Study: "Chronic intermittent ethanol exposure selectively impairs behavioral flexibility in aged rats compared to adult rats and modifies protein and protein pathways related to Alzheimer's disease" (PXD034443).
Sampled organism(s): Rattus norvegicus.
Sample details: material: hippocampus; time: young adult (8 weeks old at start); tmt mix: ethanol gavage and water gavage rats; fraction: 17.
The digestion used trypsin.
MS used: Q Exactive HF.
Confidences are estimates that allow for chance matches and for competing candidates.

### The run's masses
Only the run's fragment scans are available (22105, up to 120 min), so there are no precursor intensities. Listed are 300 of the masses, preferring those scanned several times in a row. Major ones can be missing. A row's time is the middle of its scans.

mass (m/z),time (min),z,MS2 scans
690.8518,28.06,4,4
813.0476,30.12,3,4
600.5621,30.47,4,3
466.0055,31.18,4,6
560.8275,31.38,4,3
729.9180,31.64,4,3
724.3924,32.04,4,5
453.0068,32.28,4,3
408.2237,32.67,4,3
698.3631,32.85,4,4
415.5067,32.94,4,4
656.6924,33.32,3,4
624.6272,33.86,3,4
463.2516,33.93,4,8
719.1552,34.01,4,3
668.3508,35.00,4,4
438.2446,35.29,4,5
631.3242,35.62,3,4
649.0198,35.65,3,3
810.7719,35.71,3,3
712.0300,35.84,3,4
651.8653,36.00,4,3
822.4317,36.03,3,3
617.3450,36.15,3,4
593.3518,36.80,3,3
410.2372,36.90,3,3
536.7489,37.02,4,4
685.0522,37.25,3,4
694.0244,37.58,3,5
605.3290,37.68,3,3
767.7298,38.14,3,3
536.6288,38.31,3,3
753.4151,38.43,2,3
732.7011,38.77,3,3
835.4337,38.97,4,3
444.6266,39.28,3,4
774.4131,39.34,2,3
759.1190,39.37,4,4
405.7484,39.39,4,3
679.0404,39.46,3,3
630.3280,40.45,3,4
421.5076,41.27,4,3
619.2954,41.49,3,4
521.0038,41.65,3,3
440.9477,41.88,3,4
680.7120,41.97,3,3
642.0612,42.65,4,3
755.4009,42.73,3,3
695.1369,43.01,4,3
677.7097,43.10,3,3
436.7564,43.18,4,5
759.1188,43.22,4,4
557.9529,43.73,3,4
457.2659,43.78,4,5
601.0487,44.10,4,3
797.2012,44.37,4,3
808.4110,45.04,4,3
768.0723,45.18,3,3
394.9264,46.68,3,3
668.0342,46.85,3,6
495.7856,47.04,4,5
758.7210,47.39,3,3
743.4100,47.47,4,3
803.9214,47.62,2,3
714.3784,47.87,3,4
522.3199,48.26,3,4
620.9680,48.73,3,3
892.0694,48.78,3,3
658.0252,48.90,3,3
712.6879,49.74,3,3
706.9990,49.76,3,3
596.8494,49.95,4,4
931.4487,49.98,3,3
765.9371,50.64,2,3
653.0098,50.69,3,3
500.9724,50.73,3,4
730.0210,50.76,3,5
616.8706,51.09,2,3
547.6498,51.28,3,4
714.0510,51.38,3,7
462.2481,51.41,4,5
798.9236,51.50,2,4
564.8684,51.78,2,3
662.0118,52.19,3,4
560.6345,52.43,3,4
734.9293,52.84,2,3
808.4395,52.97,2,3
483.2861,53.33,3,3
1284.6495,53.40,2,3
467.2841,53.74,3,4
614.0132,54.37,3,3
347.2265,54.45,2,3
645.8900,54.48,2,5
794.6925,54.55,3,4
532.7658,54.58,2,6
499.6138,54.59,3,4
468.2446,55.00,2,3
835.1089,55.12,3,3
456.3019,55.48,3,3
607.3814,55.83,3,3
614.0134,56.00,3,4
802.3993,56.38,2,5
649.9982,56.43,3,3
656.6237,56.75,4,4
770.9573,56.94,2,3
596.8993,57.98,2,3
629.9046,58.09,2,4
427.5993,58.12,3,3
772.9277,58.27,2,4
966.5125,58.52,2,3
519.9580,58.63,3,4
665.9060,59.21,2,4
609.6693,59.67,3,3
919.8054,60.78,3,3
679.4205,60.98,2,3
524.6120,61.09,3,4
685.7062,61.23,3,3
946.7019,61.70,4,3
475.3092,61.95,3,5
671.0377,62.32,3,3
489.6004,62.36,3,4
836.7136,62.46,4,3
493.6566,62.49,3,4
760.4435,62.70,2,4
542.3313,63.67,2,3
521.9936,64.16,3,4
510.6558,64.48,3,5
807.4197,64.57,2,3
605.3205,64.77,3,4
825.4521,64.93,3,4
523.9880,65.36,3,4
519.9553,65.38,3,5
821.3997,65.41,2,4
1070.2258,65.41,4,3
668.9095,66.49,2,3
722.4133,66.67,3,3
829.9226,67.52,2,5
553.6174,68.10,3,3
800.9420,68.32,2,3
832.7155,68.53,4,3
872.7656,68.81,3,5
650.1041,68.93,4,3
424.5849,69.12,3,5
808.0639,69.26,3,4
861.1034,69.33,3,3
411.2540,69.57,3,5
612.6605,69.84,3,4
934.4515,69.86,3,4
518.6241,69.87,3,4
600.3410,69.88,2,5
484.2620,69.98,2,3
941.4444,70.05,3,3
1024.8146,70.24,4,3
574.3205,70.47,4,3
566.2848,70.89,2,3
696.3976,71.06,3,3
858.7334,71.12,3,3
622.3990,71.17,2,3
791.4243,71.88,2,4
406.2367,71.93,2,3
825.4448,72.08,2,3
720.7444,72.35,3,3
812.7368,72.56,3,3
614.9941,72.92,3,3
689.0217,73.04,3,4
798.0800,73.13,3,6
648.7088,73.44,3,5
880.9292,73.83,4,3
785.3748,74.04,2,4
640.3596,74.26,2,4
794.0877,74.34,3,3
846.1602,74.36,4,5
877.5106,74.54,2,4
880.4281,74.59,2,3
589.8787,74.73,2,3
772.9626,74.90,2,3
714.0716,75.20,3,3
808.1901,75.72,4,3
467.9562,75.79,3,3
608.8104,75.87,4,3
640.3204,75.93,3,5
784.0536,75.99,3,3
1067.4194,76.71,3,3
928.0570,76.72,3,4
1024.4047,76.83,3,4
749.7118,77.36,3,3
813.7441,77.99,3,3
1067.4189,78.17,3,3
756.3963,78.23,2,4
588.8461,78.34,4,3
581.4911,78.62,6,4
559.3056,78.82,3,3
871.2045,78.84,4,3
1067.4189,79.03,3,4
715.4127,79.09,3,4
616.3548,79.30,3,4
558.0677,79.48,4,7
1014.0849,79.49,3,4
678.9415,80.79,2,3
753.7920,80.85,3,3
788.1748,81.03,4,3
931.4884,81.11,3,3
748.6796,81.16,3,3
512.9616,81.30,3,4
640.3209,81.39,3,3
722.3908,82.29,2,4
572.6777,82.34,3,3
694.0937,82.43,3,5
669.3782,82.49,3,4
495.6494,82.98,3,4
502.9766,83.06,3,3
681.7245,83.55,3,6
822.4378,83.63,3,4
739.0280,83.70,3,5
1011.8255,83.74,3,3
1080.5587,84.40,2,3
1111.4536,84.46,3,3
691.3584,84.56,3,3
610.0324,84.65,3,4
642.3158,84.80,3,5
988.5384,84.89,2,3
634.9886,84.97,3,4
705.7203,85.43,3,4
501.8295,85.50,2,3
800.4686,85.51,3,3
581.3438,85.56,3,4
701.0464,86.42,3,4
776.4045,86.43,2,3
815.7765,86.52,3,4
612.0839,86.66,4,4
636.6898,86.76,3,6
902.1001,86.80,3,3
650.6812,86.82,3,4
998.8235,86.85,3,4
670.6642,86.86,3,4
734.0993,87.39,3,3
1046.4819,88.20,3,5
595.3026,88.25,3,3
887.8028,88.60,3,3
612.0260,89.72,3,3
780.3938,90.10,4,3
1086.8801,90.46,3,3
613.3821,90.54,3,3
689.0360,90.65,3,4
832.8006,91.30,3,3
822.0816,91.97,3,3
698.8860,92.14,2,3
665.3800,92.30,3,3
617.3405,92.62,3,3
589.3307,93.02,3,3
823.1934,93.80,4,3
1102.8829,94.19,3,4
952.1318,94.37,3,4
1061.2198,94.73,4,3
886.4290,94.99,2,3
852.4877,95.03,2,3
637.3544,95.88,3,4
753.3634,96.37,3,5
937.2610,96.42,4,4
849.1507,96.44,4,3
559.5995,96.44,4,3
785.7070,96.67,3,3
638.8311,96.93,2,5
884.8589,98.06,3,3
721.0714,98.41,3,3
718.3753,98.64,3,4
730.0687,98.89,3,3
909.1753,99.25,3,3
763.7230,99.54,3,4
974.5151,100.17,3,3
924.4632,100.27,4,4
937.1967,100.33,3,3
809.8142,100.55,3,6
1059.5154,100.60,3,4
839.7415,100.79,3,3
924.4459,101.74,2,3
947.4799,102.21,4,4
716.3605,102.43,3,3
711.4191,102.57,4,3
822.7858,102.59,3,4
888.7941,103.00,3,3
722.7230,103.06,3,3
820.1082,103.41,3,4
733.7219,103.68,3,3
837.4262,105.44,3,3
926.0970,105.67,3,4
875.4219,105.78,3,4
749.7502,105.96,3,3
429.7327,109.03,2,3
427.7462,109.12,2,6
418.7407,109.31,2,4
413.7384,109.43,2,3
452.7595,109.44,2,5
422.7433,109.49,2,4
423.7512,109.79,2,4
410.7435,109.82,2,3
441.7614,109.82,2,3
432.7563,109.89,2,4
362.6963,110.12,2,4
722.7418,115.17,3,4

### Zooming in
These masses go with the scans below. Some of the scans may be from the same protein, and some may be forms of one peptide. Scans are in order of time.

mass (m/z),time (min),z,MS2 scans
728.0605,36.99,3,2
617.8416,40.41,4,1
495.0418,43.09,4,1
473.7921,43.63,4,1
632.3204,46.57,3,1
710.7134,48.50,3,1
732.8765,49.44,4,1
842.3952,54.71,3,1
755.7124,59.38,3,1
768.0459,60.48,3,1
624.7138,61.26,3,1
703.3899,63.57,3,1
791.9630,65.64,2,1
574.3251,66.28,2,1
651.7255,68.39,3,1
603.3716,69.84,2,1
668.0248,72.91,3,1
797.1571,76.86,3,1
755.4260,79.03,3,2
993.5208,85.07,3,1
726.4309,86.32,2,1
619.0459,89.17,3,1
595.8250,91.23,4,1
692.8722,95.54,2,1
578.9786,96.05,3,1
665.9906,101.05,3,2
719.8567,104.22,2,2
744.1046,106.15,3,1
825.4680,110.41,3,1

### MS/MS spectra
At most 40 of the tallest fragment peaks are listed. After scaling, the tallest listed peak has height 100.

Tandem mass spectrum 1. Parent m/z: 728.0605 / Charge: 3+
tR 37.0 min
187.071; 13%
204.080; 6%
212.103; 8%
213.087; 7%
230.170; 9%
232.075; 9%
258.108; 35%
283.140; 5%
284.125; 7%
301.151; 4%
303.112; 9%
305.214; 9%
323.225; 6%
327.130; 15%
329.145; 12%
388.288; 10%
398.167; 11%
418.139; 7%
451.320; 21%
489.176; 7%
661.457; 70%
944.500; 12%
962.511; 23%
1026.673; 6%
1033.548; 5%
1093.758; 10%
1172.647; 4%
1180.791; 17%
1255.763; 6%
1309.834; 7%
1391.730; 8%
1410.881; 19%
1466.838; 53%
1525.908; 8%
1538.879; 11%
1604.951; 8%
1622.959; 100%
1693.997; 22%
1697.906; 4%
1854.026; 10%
Putative peptide: ADAAC(+57.02)APDTESK(+304.21)PIK(+304.21) [99%]
Source protein: Diacylglycerol kinase gamma (Dgkg, P49620)
Peaks accounted for: b2 (187.071), int AC(+57.02)-CO (204.080), int PD (213.087), int AC(+57.02) (232.075), b3 (258.108), int APD (284.125), a4 (301.151), int AAC(+57.02) (303.112), intact tag (305.214), b4 (329.145), int DAAC(+57.02) (418.139), y1 (451.320), b5 (489.176), y3 (661.457), int PDTESK(+304.21) (962.511), y4 (1093.758), y5 (1180.791), y6 (1309.834), y7 (1410.881), y8 (1525.908), y9-H2O (1604.951), y9 (1622.959), y10 (1693.997), y11 (1854.026)

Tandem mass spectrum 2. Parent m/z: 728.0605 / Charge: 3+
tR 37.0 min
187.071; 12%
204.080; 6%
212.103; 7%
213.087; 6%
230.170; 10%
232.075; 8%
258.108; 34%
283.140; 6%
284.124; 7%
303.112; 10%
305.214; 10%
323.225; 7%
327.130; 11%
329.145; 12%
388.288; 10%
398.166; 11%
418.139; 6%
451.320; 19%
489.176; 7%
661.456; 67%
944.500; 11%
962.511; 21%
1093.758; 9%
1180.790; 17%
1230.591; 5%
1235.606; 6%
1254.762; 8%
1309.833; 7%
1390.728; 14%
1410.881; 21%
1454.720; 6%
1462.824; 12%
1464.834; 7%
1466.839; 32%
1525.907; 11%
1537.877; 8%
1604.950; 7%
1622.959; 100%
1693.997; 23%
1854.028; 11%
Same precursor as scan 1 and at about the same time. The peaks in common include scan 1's y4, y5, y6, y7, y8, y9, y10 and y11.
Putative peptide: ADAAC(+57.02)APDTESK(+304.21)PIK(+304.21) [99%]
Source protein: Diacylglycerol kinase gamma (Dgkg, P49620)
Peaks accounted for: b2 (187.071), int AC(+57.02)-CO (204.080), int PD (213.087), int AC(+57.02) (232.075), b3 (258.108), int APD (284.124), int AAC(+57.02) (303.112), intact tag (305.214), b4 (329.145), int DAAC(+57.02) (418.139), y1 (451.320), b5 (489.176), y3 (661.456), int PDTESK(+304.21) (962.511), y4 (1093.758), y5 (1180.790), y6 (1309.833), y7 (1410.881), y8 (1525.907), y9-H2O (1604.950), y9 (1622.959), y10 (1693.997), y11 (1854.028)

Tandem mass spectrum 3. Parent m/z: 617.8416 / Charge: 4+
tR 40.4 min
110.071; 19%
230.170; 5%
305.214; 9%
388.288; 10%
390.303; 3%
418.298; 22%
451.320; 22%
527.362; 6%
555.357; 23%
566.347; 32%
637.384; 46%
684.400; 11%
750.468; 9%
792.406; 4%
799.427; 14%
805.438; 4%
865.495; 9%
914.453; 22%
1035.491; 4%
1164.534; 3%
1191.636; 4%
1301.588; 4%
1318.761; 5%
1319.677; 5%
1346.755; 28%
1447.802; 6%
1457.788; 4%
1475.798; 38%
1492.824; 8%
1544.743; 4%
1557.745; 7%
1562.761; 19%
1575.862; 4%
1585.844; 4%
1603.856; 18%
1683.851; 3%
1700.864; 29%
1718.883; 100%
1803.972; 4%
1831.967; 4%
Putative peptide: (+304.21)-LHEDDK(+304.21)EQDIADK(+304.21) [99%]
Source protein: Solute carrier family 12 member 2 (Slc12a2, E9PTX9)
Peaks accounted for: Imm-H (110.071), intact tag (305.214), a1 (390.303), b1 (418.298), y1 (451.320), a2 (527.362), b2 (555.357), y2 (566.347), y3 (637.384), b3 (684.400), y4 (750.468), int EDDK(+304.21) (792.406), b4 (799.427), int DK(+304.21)EQ (805.438), y5 (865.495), b5 (914.453), a6 (1318.761), b6 (1346.755), a7 (1447.802), b7-H2O (1457.788), b7 (1475.798), a8 (1575.862), b8-H2O (1585.844), b8 (1603.856), b9-H2O (1700.864), b9 (1718.883), a10 (1803.972), b10 (1831.967)

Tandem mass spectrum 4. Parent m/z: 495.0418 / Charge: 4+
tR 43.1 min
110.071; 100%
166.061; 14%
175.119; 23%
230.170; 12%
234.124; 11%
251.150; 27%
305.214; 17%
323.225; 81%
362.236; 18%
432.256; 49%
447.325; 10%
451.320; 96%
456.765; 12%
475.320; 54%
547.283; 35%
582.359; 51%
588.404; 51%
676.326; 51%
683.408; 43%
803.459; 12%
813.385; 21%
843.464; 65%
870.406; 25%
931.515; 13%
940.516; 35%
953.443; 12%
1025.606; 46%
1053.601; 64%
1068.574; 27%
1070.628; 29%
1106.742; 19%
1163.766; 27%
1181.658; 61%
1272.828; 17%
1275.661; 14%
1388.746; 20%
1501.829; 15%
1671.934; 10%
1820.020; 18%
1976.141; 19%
Putative peptide: (+304.21)-IHSSGGPLQITMK(+304.21) [99%]
Source protein: Phosphopantothenate--cysteine ligase (Ppcs, D4A6X7)
Peaks accounted for: Imm-H (110.071), intact tag (305.214), y1 (451.320), y2 (582.359), y3 (683.408), b6 (843.464), b7 (940.516), a8 (1025.606), b8 (1053.601), b9 (1181.658)

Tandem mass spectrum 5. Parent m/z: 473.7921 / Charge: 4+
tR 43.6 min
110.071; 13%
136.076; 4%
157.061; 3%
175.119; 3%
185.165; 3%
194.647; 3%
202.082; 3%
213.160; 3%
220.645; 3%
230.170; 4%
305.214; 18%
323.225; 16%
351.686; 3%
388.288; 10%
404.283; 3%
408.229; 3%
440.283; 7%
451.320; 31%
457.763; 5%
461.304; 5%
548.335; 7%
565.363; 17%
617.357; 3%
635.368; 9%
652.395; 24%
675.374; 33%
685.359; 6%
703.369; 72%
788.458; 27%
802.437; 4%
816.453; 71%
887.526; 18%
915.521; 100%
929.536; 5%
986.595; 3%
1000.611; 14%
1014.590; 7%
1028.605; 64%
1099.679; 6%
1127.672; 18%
Putative peptide: (+304.21)-SSSHIVLVISNK(+304.21) [99%]
Source protein: Trifunctional purine biosynthetic protein adenosine-3 (Gart, A6JLG8)
Peaks accounted for: Imm-H (110.071), int IV-CO (185.165), int SN (202.082), int IV (213.160), intact tag (305.214), y1 (451.320), y2-NH3 (548.335), y2 (565.363), y3-NH3 (635.368), y3 (652.395), a4 (675.374), b4-H2O (685.359), b4 (703.369), a5 (788.458), b5 (816.453), a6 (887.526), b6 (915.521), a7 (1000.611), b7 (1028.605), a8 (1099.679), b8 (1127.672)

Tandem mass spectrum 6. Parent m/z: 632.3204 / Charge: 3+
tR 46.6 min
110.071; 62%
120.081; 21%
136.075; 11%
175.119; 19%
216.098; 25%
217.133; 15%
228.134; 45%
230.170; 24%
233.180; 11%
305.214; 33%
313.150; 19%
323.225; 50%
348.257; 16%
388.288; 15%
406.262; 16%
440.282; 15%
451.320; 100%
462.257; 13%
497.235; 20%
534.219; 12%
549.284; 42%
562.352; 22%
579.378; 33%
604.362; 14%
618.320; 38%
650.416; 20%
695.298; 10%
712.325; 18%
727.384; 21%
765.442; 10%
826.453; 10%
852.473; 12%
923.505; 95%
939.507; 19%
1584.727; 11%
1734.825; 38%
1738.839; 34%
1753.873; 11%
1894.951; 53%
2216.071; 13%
Putative peptide: TNPSPTNPFSSDAQK(+304.21) [99%]
Source protein: Protein numb homolog (Numb, Q2LC84)
Peaks accounted for: Imm-F (120.081), b2 (216.098), intact tag (305.214), b3 (313.150), y1 (451.320), b5 (497.235), int PFSSD (534.219), y2-NH3 (562.352), y2 (579.378), y3 (650.416), b7-NH3 (695.298), b7 (712.325), y4 (765.442), y5 (852.473), y6 (939.507), p (1894.951)

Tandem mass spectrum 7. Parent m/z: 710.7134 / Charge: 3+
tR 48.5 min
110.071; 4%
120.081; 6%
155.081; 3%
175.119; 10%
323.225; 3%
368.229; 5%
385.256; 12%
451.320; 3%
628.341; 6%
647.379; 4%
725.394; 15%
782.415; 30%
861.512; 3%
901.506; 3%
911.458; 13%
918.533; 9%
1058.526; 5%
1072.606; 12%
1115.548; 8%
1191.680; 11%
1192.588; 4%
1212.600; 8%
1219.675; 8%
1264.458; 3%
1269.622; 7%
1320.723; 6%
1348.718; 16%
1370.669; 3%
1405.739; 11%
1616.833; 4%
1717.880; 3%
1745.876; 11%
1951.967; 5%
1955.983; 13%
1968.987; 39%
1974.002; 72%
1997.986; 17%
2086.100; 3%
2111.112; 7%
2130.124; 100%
Putative peptide: (+304.21)-RGELTGPGFEGPGGEPIR [99%]
Source protein: Rho guanine nucleotide exchange factor 17 (Arhgef17, A0A0G2JXT9)
Peaks accounted for: Imm-F (120.081), int GP (155.081), y1 (175.119), y3-NH3 (368.229), y3 (385.256), y6 (628.341), b3 (647.379), y7 (725.394), y8 (782.415), b5 (861.512), b6-NH3 (901.506), y9 (911.458), b6 (918.533), y10 (1058.526), b8 (1072.606), y11 (1115.548), a9 (1191.680), y12 (1212.600), b9 (1219.675), y13 (1269.622), a10 (1320.723), b10 (1348.718), y14 (1370.669), b11 (1405.739), b14 (1616.833), a15 (1717.880), b15 (1745.876), p (2130.124)

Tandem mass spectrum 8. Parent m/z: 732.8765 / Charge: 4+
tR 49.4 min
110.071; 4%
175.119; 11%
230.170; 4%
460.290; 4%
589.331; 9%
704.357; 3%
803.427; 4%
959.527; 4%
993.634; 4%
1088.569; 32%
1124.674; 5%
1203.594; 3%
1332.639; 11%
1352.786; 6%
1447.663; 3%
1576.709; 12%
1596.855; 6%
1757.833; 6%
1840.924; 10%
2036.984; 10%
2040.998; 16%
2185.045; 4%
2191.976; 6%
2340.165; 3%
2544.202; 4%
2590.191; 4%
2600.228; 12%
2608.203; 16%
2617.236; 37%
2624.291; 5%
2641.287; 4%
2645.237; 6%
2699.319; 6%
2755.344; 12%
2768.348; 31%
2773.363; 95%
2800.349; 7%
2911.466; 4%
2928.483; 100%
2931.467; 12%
Putative peptide: (+304.21)-K(+304.21)ANAMLDEDEDERVDETALR [99%]
Source protein: Ubiquitin-associated domain-containing protein 1 (Ubac1, Q5XIR9)
Peaks accounted for: y1 (175.119), y4 (460.290), y5 (589.331), y6 (704.357), y7 (803.427), y8 (959.527), b4 (993.634), y9 (1088.569), b5 (1124.674), y10 (1203.594), y11 (1332.639), b7 (1352.786), y12 (1447.663), y13 (1576.709), b9 (1596.855), b11 (1840.924), y19 (2191.976), b15 (2340.165), b18 (2641.287), p (2928.483)

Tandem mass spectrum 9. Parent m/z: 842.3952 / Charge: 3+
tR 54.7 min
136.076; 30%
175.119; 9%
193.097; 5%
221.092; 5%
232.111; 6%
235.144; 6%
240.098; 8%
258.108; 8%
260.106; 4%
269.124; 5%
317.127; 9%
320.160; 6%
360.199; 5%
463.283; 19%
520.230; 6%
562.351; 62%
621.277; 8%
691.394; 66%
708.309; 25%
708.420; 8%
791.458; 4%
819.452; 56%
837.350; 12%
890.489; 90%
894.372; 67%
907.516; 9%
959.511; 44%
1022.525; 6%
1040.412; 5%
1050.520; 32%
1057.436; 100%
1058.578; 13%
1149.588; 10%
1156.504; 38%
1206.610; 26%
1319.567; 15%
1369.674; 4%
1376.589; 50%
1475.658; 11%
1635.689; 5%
Putative peptide: (+304.21)-SAVEQAC(+57.02)VGYVYGESTC(+57.02)GQR [99%]
Source protein: Sterol carrier protein 2 (Scp2, P11915)
Peaks accounted for: Imm-Y (136.076), y1 (175.119), int GY-CO (193.097), int GY (221.092), int C(+57.02)V-CO (232.111), int EQ-H2O (240.098), int EQ (258.108), int C(+57.02)V (260.106), int C(+57.02)VG (317.127), int VGY (320.160), y3 (360.199), b2 (463.283), y4 (520.230), b3 (562.351), y5 (621.277), b4 (691.394), y6 (708.309), a5 (791.458), b5 (819.452), y7 (837.350), b6 (890.489), y8 (894.372), a7 (1022.525), y9-NH3 (1040.412), b7 (1050.520), y9 (1057.436), b8 (1149.588), y10 (1156.504), b9 (1206.610), y11 (1319.567), b10 (1369.674), y12 (1376.589), y13 (1475.658), y14 (1635.689)

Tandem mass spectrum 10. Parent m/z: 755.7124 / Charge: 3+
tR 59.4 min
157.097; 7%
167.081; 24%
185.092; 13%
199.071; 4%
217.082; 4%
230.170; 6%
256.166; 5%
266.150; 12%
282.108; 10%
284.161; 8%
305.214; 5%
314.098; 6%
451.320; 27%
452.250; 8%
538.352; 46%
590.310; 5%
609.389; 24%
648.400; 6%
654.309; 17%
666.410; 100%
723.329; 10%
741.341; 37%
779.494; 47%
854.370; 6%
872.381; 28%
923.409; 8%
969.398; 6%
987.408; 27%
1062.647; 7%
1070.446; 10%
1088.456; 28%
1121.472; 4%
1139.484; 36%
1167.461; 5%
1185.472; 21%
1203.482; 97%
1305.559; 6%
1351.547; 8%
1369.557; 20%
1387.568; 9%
Putative peptide: (+304.21)-M(+15.99)SDSMDTDPSVLGASK(+304.21) [99%]
Source protein: Ras-related protein Rab-3B (Rab3b, Q63941)
Peaks accounted for: int PS-CO (157.097), int PS-H2O (167.081), int PS (185.092), int DT-H2O (199.071), int DT (217.082), int PSV-H2O (266.150), int PSV (284.161), intact tag (305.214), y1 (451.320), b1 (452.250), y2 (538.352), b3-CH4SO (590.310), y3 (609.389), y4-H2O (648.400), b3 (654.309), y4 (666.410), b4-H2O (723.329), b4 (741.341), y5 (779.494), b5-H2O (854.370), b5 (872.381), b6-CH4SO (923.409), b6-H2O (969.398), b6 (987.408), y8 (1062.647), b7-H2O (1070.446), b7 (1088.456), b8-CH4SO (1139.484), b8-H2O (1185.472), b8 (1203.482), b10-H2O (1369.557), b10 (1387.568)

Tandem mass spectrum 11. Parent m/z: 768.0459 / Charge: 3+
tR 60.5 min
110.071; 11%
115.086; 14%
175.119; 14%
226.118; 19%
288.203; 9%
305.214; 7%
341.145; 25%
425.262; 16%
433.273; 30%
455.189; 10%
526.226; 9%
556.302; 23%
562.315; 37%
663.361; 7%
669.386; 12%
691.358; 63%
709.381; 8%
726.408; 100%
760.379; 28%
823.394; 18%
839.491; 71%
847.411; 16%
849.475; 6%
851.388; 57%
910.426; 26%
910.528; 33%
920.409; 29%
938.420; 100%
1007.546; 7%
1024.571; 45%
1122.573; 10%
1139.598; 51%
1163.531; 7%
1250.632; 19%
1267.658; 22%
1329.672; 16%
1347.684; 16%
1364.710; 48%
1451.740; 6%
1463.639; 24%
Putative peptide: (+304.21)-QEEC(+57.02)SPQDNALGLMHLR [99%]
Source protein: WD repeat and FYVE domain-containing protein 3 (Wdfy3, A0A8I6A7K7)
Peaks accounted for: Imm-H (110.071), y1 (175.119), int PQ (226.118), y2 (288.203), intact tag (305.214), int PQD (341.145), y3 (425.262), b1 (433.273), int PQDN (455.189), int PQDNA (526.226), y4 (556.302), b2 (562.315), a3 (663.361), y5 (669.386), b3 (691.358), y6-NH3 (709.381), y6 (726.408), a4 (823.394), y7 (839.491), b4 (851.388), a5 (910.426), y8 (910.528), b5-H2O (920.409), b5 (938.420), y9-NH3 (1007.546), y9 (1024.571), y10-NH3 (1122.573), y10 (1139.598), b7 (1163.531), y11-NH3 (1250.632), y11 (1267.658), y12-NH3 (1347.684), y12 (1364.710), y13 (1451.740), b10 (1463.639)

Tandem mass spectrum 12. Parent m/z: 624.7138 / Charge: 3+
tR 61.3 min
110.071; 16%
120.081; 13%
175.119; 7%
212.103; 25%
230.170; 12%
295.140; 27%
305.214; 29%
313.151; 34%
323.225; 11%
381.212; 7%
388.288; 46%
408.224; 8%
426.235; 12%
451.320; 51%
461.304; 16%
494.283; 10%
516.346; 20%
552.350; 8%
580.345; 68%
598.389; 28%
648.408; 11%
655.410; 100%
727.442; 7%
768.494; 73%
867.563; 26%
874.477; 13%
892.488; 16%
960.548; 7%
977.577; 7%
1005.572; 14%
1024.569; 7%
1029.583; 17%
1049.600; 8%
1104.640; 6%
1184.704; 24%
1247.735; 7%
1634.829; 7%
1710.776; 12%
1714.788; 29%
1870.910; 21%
Putative peptide: M(+15.99)K(+304.21)PNTLVLGFK(+304.21) [99%]
Source protein: Solute carrier family 12 member 2 (Slc12a2, E9PTX9)
Peaks accounted for: Imm-F (120.081), int PN (212.103), int PNT-H2O (295.140), intact tag (305.214), int PNT (313.151), int PNTL (426.235), y1 (451.320), b6-H2O++ (494.283), b2-CH4SO (516.346), a2 (552.350), b2 (580.345), y2 (598.389), y3 (655.410), b4-CH4SO (727.442), y4 (768.494), y5 (867.563), b5-H2O (874.477), b5 (892.488), a6 (977.577), b6 (1005.572), b7 (1104.640)

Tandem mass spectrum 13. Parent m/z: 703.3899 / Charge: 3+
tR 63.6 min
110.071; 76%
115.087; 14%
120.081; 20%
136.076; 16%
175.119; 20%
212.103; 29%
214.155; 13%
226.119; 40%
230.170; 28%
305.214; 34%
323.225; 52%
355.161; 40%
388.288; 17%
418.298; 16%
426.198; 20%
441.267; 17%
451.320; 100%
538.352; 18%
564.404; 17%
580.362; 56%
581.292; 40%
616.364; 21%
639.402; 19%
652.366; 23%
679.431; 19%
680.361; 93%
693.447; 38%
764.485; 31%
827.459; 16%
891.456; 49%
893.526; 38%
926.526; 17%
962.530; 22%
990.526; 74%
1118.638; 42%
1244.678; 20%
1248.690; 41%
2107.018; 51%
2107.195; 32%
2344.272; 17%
Putative peptide: (+304.21)-EM(+15.99)VPNVPQEALEK(+304.21) [99%]
Source protein: von Willebrand factor A domain-containing protein 8 (Vwa8, A0A0G2K3W1)
Peaks accounted for: int PN (212.103), int PQ (226.119), intact tag (305.214), int PQE (355.161), int PQEA (426.198), y1 (451.320), y2 (580.362), b2 (581.292), b3-CH4SO (616.364), a3 (652.366), b3 (680.361), y3 (693.447), y4 (764.485), b5-CH4SO (827.459), b5 (891.456), y5 (893.526), b6-CH4SO (926.526), a6 (962.530), b6 (990.526), y7 (1118.638)

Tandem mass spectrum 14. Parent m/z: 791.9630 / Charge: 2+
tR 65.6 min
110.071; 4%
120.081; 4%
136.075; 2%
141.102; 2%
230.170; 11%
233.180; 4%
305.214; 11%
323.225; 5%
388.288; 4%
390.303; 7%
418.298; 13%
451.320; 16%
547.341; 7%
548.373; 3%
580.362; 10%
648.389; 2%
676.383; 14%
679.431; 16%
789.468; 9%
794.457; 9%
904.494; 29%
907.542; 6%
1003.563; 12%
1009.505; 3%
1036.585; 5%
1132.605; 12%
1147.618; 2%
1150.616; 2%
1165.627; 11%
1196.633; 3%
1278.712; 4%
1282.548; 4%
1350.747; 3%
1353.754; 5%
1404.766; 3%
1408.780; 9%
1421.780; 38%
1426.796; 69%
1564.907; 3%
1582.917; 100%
Putative peptide: (+304.21)-IEELDVEK(+304.21) [99%]
Source protein: Type II inositol 1,4,5-trisphosphate 5-phosphatase (Inpp5b, D4A2N2)
Peaks accounted for: intact tag (305.214), a1 (390.303), b1 (418.298), y1 (451.320), b2 (547.341), y2 (580.362), a3 (648.389), b3 (676.383), y3 (679.431), b4 (789.468), y4 (794.457), b5 (904.494), y5 (907.542), b6 (1003.563), y6 (1036.585), b7 (1132.605), y7-H2O (1147.618), y7 (1165.627), p (1582.917)

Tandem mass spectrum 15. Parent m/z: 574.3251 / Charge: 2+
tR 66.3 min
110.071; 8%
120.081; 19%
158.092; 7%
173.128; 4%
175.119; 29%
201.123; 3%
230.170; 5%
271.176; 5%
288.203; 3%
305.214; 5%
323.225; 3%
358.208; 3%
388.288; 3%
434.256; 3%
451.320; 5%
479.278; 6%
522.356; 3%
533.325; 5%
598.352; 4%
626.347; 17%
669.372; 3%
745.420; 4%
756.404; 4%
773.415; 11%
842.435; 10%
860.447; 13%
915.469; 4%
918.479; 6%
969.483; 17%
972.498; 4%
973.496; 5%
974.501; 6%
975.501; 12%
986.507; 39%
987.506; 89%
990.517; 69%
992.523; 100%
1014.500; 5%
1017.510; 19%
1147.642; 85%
Putative peptide: (+304.21)-SSFFSLR [99%]
Source protein: Diacylglycerol kinase gamma (Dgkg, P49620)
Peaks accounted for: Imm-F (120.081), y1-NH3 (158.092), y1 (175.119), y2-NH3 (271.176), y2 (288.203), intact tag (305.214), y3-NH3 (358.208), b2 (479.278), a3 (598.352), b3 (626.347), y5 (669.372), a4 (745.420), y6 (756.404), b4 (773.415), b5-H2O (842.435), b5 (860.447), p (1147.642)

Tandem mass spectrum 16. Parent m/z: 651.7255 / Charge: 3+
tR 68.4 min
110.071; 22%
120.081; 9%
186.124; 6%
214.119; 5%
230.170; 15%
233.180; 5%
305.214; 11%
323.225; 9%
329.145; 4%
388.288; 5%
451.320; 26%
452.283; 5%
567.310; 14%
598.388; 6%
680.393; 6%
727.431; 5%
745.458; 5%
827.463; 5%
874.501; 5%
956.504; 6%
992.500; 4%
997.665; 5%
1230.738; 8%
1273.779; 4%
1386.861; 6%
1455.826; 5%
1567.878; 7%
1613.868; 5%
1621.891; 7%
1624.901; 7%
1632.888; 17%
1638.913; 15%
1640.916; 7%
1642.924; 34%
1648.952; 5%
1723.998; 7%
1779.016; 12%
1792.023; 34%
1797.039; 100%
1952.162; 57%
Putative peptide: (+304.21)-FDLFENK(+304.21)K(+304.21) [99%]
Source protein: Heat shock protein HSP 90-beta (Hsp90ab1, P34058)
Peaks accounted for: Imm-F (120.081), intact tag (305.214), y1 (451.320), b1 (452.283), b2 (567.310), b3 (680.393), b4 (827.463), b5 (956.504), y3 (997.665), y5 (1273.779), y6 (1386.861)

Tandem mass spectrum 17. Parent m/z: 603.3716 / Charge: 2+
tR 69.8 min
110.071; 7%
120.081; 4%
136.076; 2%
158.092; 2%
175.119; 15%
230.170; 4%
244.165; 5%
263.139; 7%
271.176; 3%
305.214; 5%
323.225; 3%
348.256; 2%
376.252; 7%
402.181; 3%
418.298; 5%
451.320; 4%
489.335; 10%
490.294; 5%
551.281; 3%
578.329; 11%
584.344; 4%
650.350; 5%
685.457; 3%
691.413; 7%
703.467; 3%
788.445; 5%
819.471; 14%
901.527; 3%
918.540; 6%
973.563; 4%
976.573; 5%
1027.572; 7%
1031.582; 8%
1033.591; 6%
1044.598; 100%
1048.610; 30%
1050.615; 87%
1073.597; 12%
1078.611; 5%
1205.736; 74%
Putative peptide: (+304.21)-LC(+57.02)LQVLR [90%]
Source protein: Ral GTPase-activating protein subunit beta (Ralgapb, P86410)
Peaks accounted for: y1-NH3 (158.092), y1 (175.119), y2-NH3 (271.176), intact tag (305.214), b1 (418.298), b2 (578.329), b3 (691.413), y6 (788.445), b4 (819.471), b5 (918.540), p (1205.736)

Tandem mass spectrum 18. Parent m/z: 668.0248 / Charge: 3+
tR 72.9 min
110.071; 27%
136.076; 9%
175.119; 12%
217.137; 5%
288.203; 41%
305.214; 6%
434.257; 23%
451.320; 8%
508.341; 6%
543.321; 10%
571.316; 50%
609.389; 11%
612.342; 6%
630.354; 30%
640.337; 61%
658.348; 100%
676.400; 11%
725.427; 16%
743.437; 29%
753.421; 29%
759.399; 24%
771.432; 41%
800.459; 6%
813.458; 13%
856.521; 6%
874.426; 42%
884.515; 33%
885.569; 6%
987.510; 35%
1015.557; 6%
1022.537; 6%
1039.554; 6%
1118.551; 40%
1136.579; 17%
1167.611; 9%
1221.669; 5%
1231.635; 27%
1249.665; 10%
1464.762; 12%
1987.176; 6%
Putative peptide: (+304.21)-EHSILMIDEINDIR [99%]
Source protein: Solute carrier family 12 member 2 (Slc12a2, E9PTX9)
Peaks accounted for: Imm-H (110.071), y1 (175.119), y2 (288.203), intact tag (305.214), b1 (434.257), a2 (543.321), b2 (571.316), y5-H2O (612.342), y5 (630.354), b3-H2O (640.337), b3 (658.348), a4 (743.437), b4-H2O (753.421), y6 (759.399), b4 (771.432), a5 (856.521), y7 (874.426), b5 (884.515), y8 (987.510), b6 (1015.557), y9 (1118.551), y10 (1231.635)

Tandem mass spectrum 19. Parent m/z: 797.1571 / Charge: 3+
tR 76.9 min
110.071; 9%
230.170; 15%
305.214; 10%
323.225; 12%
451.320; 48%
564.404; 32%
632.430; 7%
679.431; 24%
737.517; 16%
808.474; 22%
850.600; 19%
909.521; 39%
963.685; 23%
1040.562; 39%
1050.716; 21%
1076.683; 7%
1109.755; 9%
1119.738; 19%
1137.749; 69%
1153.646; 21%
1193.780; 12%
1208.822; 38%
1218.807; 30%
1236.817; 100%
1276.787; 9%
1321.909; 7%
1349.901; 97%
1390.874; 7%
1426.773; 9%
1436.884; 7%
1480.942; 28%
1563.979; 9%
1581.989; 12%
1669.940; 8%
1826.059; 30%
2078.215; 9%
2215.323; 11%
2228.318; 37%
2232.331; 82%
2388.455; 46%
Putative peptide: (+304.21)-K(+304.21)IISSVIMTEDIK(+304.21) [99%]
Source protein: Eukaryotic translation initiation factor 4 gamma 1 (Eif4g1, D3ZU13)
Peaks accounted for: intact tag (305.214), y1 (451.320), y2 (564.404), y3 (679.431), b1 (737.517), y4 (808.474), b2 (850.600), y5 (909.521), b3 (963.685), y6 (1040.562), b4 (1050.716), a5 (1109.755), b5-H2O (1119.738), b5 (1137.749), y7 (1153.646), a6 (1208.822), b6-H2O (1218.807), b6 (1236.817), a7 (1321.909), b7 (1349.901), y10 (1426.773), b8 (1480.942), b9-H2O (1563.979), b9 (1581.989), b11 (1826.059)

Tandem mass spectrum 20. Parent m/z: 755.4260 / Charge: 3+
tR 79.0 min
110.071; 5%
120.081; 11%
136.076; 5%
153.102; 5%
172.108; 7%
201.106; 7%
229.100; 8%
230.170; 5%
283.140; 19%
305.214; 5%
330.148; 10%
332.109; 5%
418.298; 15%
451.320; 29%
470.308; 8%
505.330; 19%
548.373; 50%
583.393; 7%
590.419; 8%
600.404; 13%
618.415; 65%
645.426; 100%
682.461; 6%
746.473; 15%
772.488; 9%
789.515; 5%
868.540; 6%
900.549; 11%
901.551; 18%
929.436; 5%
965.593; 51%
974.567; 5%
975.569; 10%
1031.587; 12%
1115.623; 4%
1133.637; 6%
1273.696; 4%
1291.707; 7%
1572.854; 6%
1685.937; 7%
Putative peptide: (+304.21)-ISLPGQMTGTPMTPPK(+304.21) [99%]
Source protein: Golgi reassembly stacking protein 2 (Gorasp2, A0A8I6A616)
Peaks accounted for: int PM-CO (201.106), int PM (229.100), int PGQ (283.140), intact tag (305.214), int TPM (330.148), b1 (418.298), y1 (451.320), b2 (505.330), y2 (548.373), a3 (590.419), b3-H2O (600.404), b3 (618.415), y3 (645.426), y4 (746.473), b5 (772.488), b6 (900.549), y6 (974.567), b7 (1031.587)

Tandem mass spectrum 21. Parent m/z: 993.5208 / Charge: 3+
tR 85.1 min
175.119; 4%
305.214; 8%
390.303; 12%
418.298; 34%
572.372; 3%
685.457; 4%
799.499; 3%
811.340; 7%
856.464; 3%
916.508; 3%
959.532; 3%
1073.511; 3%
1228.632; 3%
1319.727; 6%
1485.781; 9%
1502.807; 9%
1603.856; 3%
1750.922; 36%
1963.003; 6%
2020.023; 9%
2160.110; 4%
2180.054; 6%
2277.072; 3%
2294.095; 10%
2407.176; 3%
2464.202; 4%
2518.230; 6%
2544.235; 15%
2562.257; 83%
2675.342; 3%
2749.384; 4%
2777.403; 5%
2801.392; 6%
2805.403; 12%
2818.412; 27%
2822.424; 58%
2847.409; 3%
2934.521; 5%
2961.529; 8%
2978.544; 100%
Putative peptide: (+304.21)-LPGINC(+57.02)GPDFTPSFANLGRPTLSSR [90%]
Source protein: Eukaryotic translation initiation factor 4 gamma 1 (Eif4g1, D3ZU13)
Peaks accounted for: y1 (175.119), intact tag (305.214), a1 (390.303), b1 (418.298), b3 (572.372), b4 (685.457), b5 (799.499), y8-NH3 (856.464), b6 (959.532), b9 (1228.632), y14-NH3 (1485.781), y14 (1502.807), y15 (1603.856), y16 (1750.922), y18 (1963.003), y19 (2020.023), y20 (2180.054), y21-NH3 (2277.072), y21 (2294.095), y22 (2407.176), y23 (2464.202), y24-NH3 (2544.235), p (2978.544)

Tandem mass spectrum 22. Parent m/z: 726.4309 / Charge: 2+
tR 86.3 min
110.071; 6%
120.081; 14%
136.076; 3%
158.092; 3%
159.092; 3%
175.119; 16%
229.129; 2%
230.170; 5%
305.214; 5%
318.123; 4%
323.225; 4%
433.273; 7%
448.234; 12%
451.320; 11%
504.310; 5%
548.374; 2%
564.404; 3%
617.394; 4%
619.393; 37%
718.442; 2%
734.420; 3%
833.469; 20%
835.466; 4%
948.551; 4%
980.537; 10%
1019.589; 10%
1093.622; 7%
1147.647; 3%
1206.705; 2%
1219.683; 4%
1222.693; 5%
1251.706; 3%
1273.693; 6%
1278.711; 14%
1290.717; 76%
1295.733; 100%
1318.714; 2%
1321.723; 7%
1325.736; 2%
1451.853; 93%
Putative peptide: (+304.21)-QALTDFLLAR [99%]
Source protein: Conserved oligomeric Golgi complex subunit 1 (Cog1, A0A8I6AFV4)
Peaks accounted for: Imm-F (120.081), y1-NH3 (158.092), y1 (175.119), y2-NH3 (229.129), intact tag (305.214), b1 (433.273), b2 (504.310), b3 (617.394), y5 (619.393), b4 (718.442), y6 (734.420), b5 (833.469), y7 (835.466), y8 (948.551), b6 (980.537), y9 (1019.589), b7 (1093.622), b8 (1206.705), p (1451.853)

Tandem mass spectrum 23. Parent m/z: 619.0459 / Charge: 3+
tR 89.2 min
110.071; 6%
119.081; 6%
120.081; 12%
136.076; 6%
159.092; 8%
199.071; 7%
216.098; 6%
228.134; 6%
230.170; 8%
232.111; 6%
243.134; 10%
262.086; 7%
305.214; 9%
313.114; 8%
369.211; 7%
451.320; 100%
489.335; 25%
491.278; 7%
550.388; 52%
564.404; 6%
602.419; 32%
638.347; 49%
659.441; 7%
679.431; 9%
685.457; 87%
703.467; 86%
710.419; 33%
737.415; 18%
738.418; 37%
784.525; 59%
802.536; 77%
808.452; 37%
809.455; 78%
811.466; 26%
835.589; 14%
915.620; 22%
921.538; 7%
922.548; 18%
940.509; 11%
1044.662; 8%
Putative peptide: (+304.21)-LALTVLETC(+57.02)VK(+304.21) [99%]
Source protein: Target of myb1 like 2 membrane trafficking protein (Tom1l2, A0A8I5ZP70)
Peaks accounted for: int LE (243.134), int TC(+57.02) (262.086), intact tag (305.214), y1 (451.320), b2 (489.335), y2 (550.388), b3 (602.419), b4-H2O (685.457), b4 (703.467), y3 (710.419), b5-H2O (784.525), b5 (802.536), y4 (811.466), b6 (915.620), y5 (940.509), b7 (1044.662)

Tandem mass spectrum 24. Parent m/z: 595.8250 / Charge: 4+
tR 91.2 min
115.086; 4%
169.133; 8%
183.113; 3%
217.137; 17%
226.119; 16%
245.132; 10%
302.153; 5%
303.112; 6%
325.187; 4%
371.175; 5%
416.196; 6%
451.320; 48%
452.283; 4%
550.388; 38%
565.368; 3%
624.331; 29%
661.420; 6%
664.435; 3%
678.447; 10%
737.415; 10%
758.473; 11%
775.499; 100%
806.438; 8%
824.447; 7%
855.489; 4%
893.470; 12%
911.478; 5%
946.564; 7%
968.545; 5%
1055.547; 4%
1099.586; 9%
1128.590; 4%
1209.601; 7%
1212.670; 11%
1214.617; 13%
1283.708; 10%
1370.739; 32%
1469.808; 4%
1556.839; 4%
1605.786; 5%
Putative peptide: not identified

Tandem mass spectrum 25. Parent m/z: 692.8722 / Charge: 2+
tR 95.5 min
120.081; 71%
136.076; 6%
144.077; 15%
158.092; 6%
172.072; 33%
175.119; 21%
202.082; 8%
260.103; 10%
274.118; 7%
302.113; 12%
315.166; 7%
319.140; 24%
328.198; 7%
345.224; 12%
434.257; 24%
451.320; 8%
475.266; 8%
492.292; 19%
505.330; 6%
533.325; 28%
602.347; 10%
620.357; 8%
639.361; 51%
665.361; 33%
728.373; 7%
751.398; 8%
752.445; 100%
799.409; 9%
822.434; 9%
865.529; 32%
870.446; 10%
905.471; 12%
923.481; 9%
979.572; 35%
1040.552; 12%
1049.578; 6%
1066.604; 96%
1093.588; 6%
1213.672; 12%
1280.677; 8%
Putative peptide: NGFSNILFFGLR [99%]
Source protein: Mitochondrial nicotinamide adenine dinucleotide transporter SLC25A51 (Slc25a51, Q52KK3)
Peaks accounted for: Imm-F (120.081), a2 (144.077), y1-NH3 (158.092), b2 (172.072), y1 (175.119), int SN (202.082), b3-NH3 (302.113), int SNI (315.166), b3 (319.140), y3-NH3 (328.198), y3 (345.224), y4-NH3 (475.266), y4 (492.292), y5 (639.361), b7-H2O (728.373), y6 (752.445), y7 (865.529), y8 (979.572), y9-NH3 (1049.578), y9 (1066.604), y10 (1213.672)

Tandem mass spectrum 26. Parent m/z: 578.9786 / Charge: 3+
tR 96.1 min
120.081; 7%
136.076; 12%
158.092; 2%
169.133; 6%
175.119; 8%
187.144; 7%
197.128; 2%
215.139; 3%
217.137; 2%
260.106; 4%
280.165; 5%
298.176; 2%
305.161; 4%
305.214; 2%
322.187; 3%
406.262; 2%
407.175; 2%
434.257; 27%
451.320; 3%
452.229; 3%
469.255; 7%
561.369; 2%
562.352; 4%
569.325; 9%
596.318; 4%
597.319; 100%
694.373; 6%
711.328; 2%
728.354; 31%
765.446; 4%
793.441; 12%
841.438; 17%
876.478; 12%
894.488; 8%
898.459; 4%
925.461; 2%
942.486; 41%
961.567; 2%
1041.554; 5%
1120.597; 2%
Putative peptide: (+304.21)-EYPVTLMQFFR [98%]
Source protein: WD repeat and FYVE domain-containing protein 3 (Wdfy3, A0A8I6A7K7)
Peaks accounted for: Imm-F (120.081), Imm-Y (136.076), y1-NH3 (158.092), int PV-CO (169.133), y1 (175.119), int TL-CO (187.144), int PV (197.128), int TL (215.139), int MQ (260.106), int PVT-H2O (280.165), int PVT (298.176), y2-NH3 (305.161), intact tag (305.214), y2 (322.187), a1 (406.262), int MQF (407.175), b1 (434.257), y3-NH3 (452.229), y3 (469.255), a2 (569.325), b2 (597.319), b3 (694.373), y5-NH3 (711.328), y5 (728.354), a4 (765.446), b4 (793.441), y6 (841.438), b5-H2O (876.478), b5 (894.488), y7-NH3 (925.461), y7 (942.486), y8 (1041.554), b7-H2O (1120.597)

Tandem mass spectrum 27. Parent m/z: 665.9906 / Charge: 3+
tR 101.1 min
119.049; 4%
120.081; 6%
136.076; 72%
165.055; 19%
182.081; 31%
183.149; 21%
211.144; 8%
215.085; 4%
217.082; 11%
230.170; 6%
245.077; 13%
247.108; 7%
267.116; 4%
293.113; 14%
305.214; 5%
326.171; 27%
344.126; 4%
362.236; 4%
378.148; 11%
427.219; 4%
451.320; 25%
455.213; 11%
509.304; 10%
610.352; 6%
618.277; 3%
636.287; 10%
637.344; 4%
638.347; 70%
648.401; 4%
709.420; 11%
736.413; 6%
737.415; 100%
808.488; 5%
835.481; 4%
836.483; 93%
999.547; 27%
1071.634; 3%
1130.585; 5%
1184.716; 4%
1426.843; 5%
Putative peptide: (+304.21)-GFEVVYMTEPIDEY [99%]
Source protein: Heat shock protein HSP 90-beta (Hsp90ab1, P34058)
Peaks accounted for: Imm-F (120.081), Imm-Y (136.076), y1 (182.081), int PI-CO (183.149), int PI (211.144), int DE-CO (217.082), int DE (245.077), y2-H2O (293.113), intact tag (305.214), int PID (326.171), b1 (362.236), int EPID (455.213), b2 (509.304), a3 (610.352), y5-H2O (618.277), y5 (636.287), b3 (638.347), a4 (709.420), b4 (737.415), a5 (808.488), b5 (836.483), b6 (999.547), b7 (1130.585)

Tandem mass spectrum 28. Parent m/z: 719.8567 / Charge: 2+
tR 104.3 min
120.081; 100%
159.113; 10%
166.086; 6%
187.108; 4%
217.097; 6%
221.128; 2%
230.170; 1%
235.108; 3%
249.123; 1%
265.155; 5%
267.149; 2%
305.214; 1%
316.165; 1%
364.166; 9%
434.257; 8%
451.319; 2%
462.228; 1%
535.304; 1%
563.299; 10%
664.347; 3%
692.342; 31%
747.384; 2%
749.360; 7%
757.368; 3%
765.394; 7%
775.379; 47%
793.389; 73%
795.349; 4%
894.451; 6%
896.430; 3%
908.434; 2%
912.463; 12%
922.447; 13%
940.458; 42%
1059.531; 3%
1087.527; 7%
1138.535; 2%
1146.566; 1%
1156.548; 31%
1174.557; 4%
Putative peptide: (+304.21)-EEETFFSVF [99%]
Source protein: Solute carrier family 12 member 2 (Slc12a2, E9PTX9)
Peaks accounted for: Imm-F (120.081), int SV-CO (159.113), y1 (166.086), int SV (187.108), int FS-H2O (217.097), int TF-CO (221.128), int FS (235.108), int TF (249.123), y2 (265.155), intact tag (305.214), b1 (434.257), a2 (535.304), b2 (563.299), a3 (664.347), b3 (692.342), a4 (765.394), b4-H2O (775.379), b4 (793.389), a5 (912.463), b5-H2O (922.447), b5 (940.458), a6 (1059.531), b6 (1087.527), a7 (1146.566), b7-H2O (1156.548), b7 (1174.557)

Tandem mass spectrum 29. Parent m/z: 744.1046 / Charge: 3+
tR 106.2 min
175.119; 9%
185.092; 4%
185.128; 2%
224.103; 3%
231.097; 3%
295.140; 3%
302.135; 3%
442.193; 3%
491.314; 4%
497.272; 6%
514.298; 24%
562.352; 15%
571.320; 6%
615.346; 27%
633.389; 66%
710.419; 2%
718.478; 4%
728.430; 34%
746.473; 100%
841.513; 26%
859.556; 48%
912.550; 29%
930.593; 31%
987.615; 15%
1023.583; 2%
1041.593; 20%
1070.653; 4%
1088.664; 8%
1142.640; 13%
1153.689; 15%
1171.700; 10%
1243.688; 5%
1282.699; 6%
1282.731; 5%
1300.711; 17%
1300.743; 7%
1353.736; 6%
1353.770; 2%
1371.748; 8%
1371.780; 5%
Putative peptide: (+304.21)-SVAALLAGTTEAILTPLER [99%]
Source protein: Mitochondrial nicotinamide adenine dinucleotide transporter SLC25A51 (Slc25a51, Q52KK3)
Peaks accounted for: y1 (175.119), int AL (185.128), int TE (231.097), int TEA (302.135), b2 (491.314), y4-NH3 (497.272), y4 (514.298), b3 (562.352), y5 (615.346), b4 (633.389), y6-H2O (710.419), a5 (718.478), y6 (728.430), b5 (746.473), y7 (841.513), b6 (859.556), y8 (912.550), b7 (930.593), b8 (987.615), y9-H2O (1023.583), y9 (1041.593), b9-H2O (1070.653), b9 (1088.664), y10 (1142.640), b10-H2O (1171.700), y11 (1243.688), y12-H2O (1282.699), y12 (1300.711), b11-H2O (1300.743), y13-H2O (1353.736), y13 (1371.748), b12-H2O (1371.780)

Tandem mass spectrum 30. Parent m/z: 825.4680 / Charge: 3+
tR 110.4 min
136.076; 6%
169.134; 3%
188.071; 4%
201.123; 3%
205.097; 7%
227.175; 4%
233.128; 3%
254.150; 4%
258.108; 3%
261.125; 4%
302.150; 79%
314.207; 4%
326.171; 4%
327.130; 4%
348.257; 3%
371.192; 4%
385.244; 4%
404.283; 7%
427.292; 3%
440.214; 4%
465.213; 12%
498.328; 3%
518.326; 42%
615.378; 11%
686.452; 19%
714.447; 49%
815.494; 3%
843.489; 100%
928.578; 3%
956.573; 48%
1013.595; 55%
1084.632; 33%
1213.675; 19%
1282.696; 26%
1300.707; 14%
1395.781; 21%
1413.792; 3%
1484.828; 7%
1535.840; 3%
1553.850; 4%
Putative peptide: (+304.21)-VNPVEIGAESLASLLIVYPW [99%]
Source protein: Globin a1 (Hbb-b1, Q62669)
Peaks accounted for: Imm-Y (136.076), int SL (201.123), y1 (205.097), int LL (227.175), int YP-CO (233.128), int GAE (258.108), int YP (261.125), y2 (302.150), int SLL (314.207), int PVE (326.171), int EIGA (371.192), int LASL (385.244), b1 (404.283), int SLLI (427.292), int NPVE (440.214), y3 (465.213), b2 (518.326), b3 (615.378), a4 (686.452), b4 (714.447), a5 (815.494), b5 (843.489), a6 (928.578), b6 (956.573), b7 (1013.595), b8 (1084.632), b9 (1213.675), b10-H2O (1282.696), b10 (1300.707), b11-H2O (1395.781), b11 (1413.792), b12 (1484.828), b13-H2O (1553.850)

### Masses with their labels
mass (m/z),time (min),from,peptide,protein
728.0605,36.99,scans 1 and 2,ADAAC(+57.02)APDTESK(+304.21)PIK(+304.21),Dgkg
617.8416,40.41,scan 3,(+304.21)-LHEDDK(+304.21)EQDIADK(+304.21),Slc12a2
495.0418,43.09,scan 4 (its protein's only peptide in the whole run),(+304.21)-IHSSGGPLQITMK(+304.21),Ppcs (rests on one peptide)
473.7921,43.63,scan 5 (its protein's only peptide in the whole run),(+304.21)-SSSHIVLVISNK(+304.21),Gart (rests on one peptide)
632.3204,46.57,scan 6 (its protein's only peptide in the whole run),TNPSPTNPFSSDAQK(+304.21),Numb (rests on one peptide)
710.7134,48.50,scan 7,(+304.21)-RGELTGPGFEGPGGEPIR,Arhgef17
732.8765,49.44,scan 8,(+304.21)-K(+304.21)ANAMLDEDEDERVDETALR,Ubac1
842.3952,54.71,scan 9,(+304.21)-SAVEQAC(+57.02)VGYVYGESTC(+57.02)GQR,Scp2
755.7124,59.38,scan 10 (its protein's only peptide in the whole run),(+304.21)-M(+15.99)SDSMDTDPSVLGASK(+304.21),Rab3b (rests on one peptide)
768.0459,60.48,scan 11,(+304.21)-QEEC(+57.02)SPQDNALGLMHLR,Wdfy3
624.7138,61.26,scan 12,M(+15.99)K(+304.21)PNTLVLGFK(+304.21),Slc12a2
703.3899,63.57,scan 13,(+304.21)-EM(+15.99)VPNVPQEALEK(+304.21),Vwa8
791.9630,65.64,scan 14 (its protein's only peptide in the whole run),(+304.21)-IEELDVEK(+304.21),Inpp5b (rests on one peptide)
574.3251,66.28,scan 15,(+304.21)-SSFFSLR,Dgkg
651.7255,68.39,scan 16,(+304.21)-FDLFENK(+304.21)K(+304.21),Hsp90ab1
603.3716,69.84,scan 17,(+304.21)-LC(+57.02)LQVLR,Ralgapb
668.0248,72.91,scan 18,(+304.21)-EHSILMIDEINDIR,Slc12a2
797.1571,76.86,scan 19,(+304.21)-K(+304.21)IISSVIMTEDIK(+304.21),Eif4g1
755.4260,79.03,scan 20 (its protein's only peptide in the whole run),(+304.21)-ISLPGQMTGTPMTPPK(+304.21),Gorasp2 (rests on one peptide)
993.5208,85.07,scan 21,(+304.21)-LPGINC(+57.02)GPDFTPSFANLGRPTLSSR,Eif4g1
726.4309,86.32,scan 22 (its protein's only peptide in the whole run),(+304.21)-QALTDFLLAR,Cog1 (rests on one peptide)
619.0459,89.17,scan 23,(+304.21)-LALTVLETC(+57.02)VK(+304.21),Tom1l2
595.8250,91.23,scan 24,no label,-
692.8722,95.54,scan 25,NGFSNILFFGLR,Slc25a51
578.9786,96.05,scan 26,(+304.21)-EYPVTLMQFFR,Wdfy3
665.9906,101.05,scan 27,(+304.21)-GFEVVYMTEPIDEY,Hsp90ab1
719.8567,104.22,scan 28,(+304.21)-EEETFFSVF,Slc12a2
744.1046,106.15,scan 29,(+304.21)-SVAALLAGTTEAILTPLER,Slc25a51
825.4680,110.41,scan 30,(+304.21)-VNPVEIGAESLASLLIVYPW,Hbb-b1

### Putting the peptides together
- Scans 1, 2 and 15: 2 peptides of Diacylglycerol kinase gamma (Dgkg, P49620). These scans cover residues 113-127 and 775-781 of its 788 residues.
- Scans 3, 12, 18 and 28: 4 peptides of Solute carrier family 12 member 2 (Slc12a2, E9PTX9). These scans cover residues 388-401, 474-482, 870-880 and 1104-1116 of its 1203 residues.
- Scans 11 and 26: 2 peptides of WD repeat and FYVE domain-containing protein 3 (Wdfy3, A0A8I6A7K7). These scans cover residues 13-29 and 1866-1876 of its 3525 residues.
- Scans 16 and 27: 2 peptides of Heat shock protein HSP 90-beta (Hsp90ab1, P34058). These scans cover residues 341-348 and 507-520 of its 724 residues.
- Scans 19 and 21: 2 peptides of Eukaryotic translation initiation factor 4 gamma 1 (Eif4g1, D3ZU13). These scans cover residues 659-683 and 717-729 of its 1599 residues.
- Scans 25 and 29: 2 peptides of Mitochondrial nicotinamide adenine dinucleotide transporter SLC25A51 (Slc25a51, Q52KK3). These scans cover residues 123-141 and 184-195 of its 298 residues.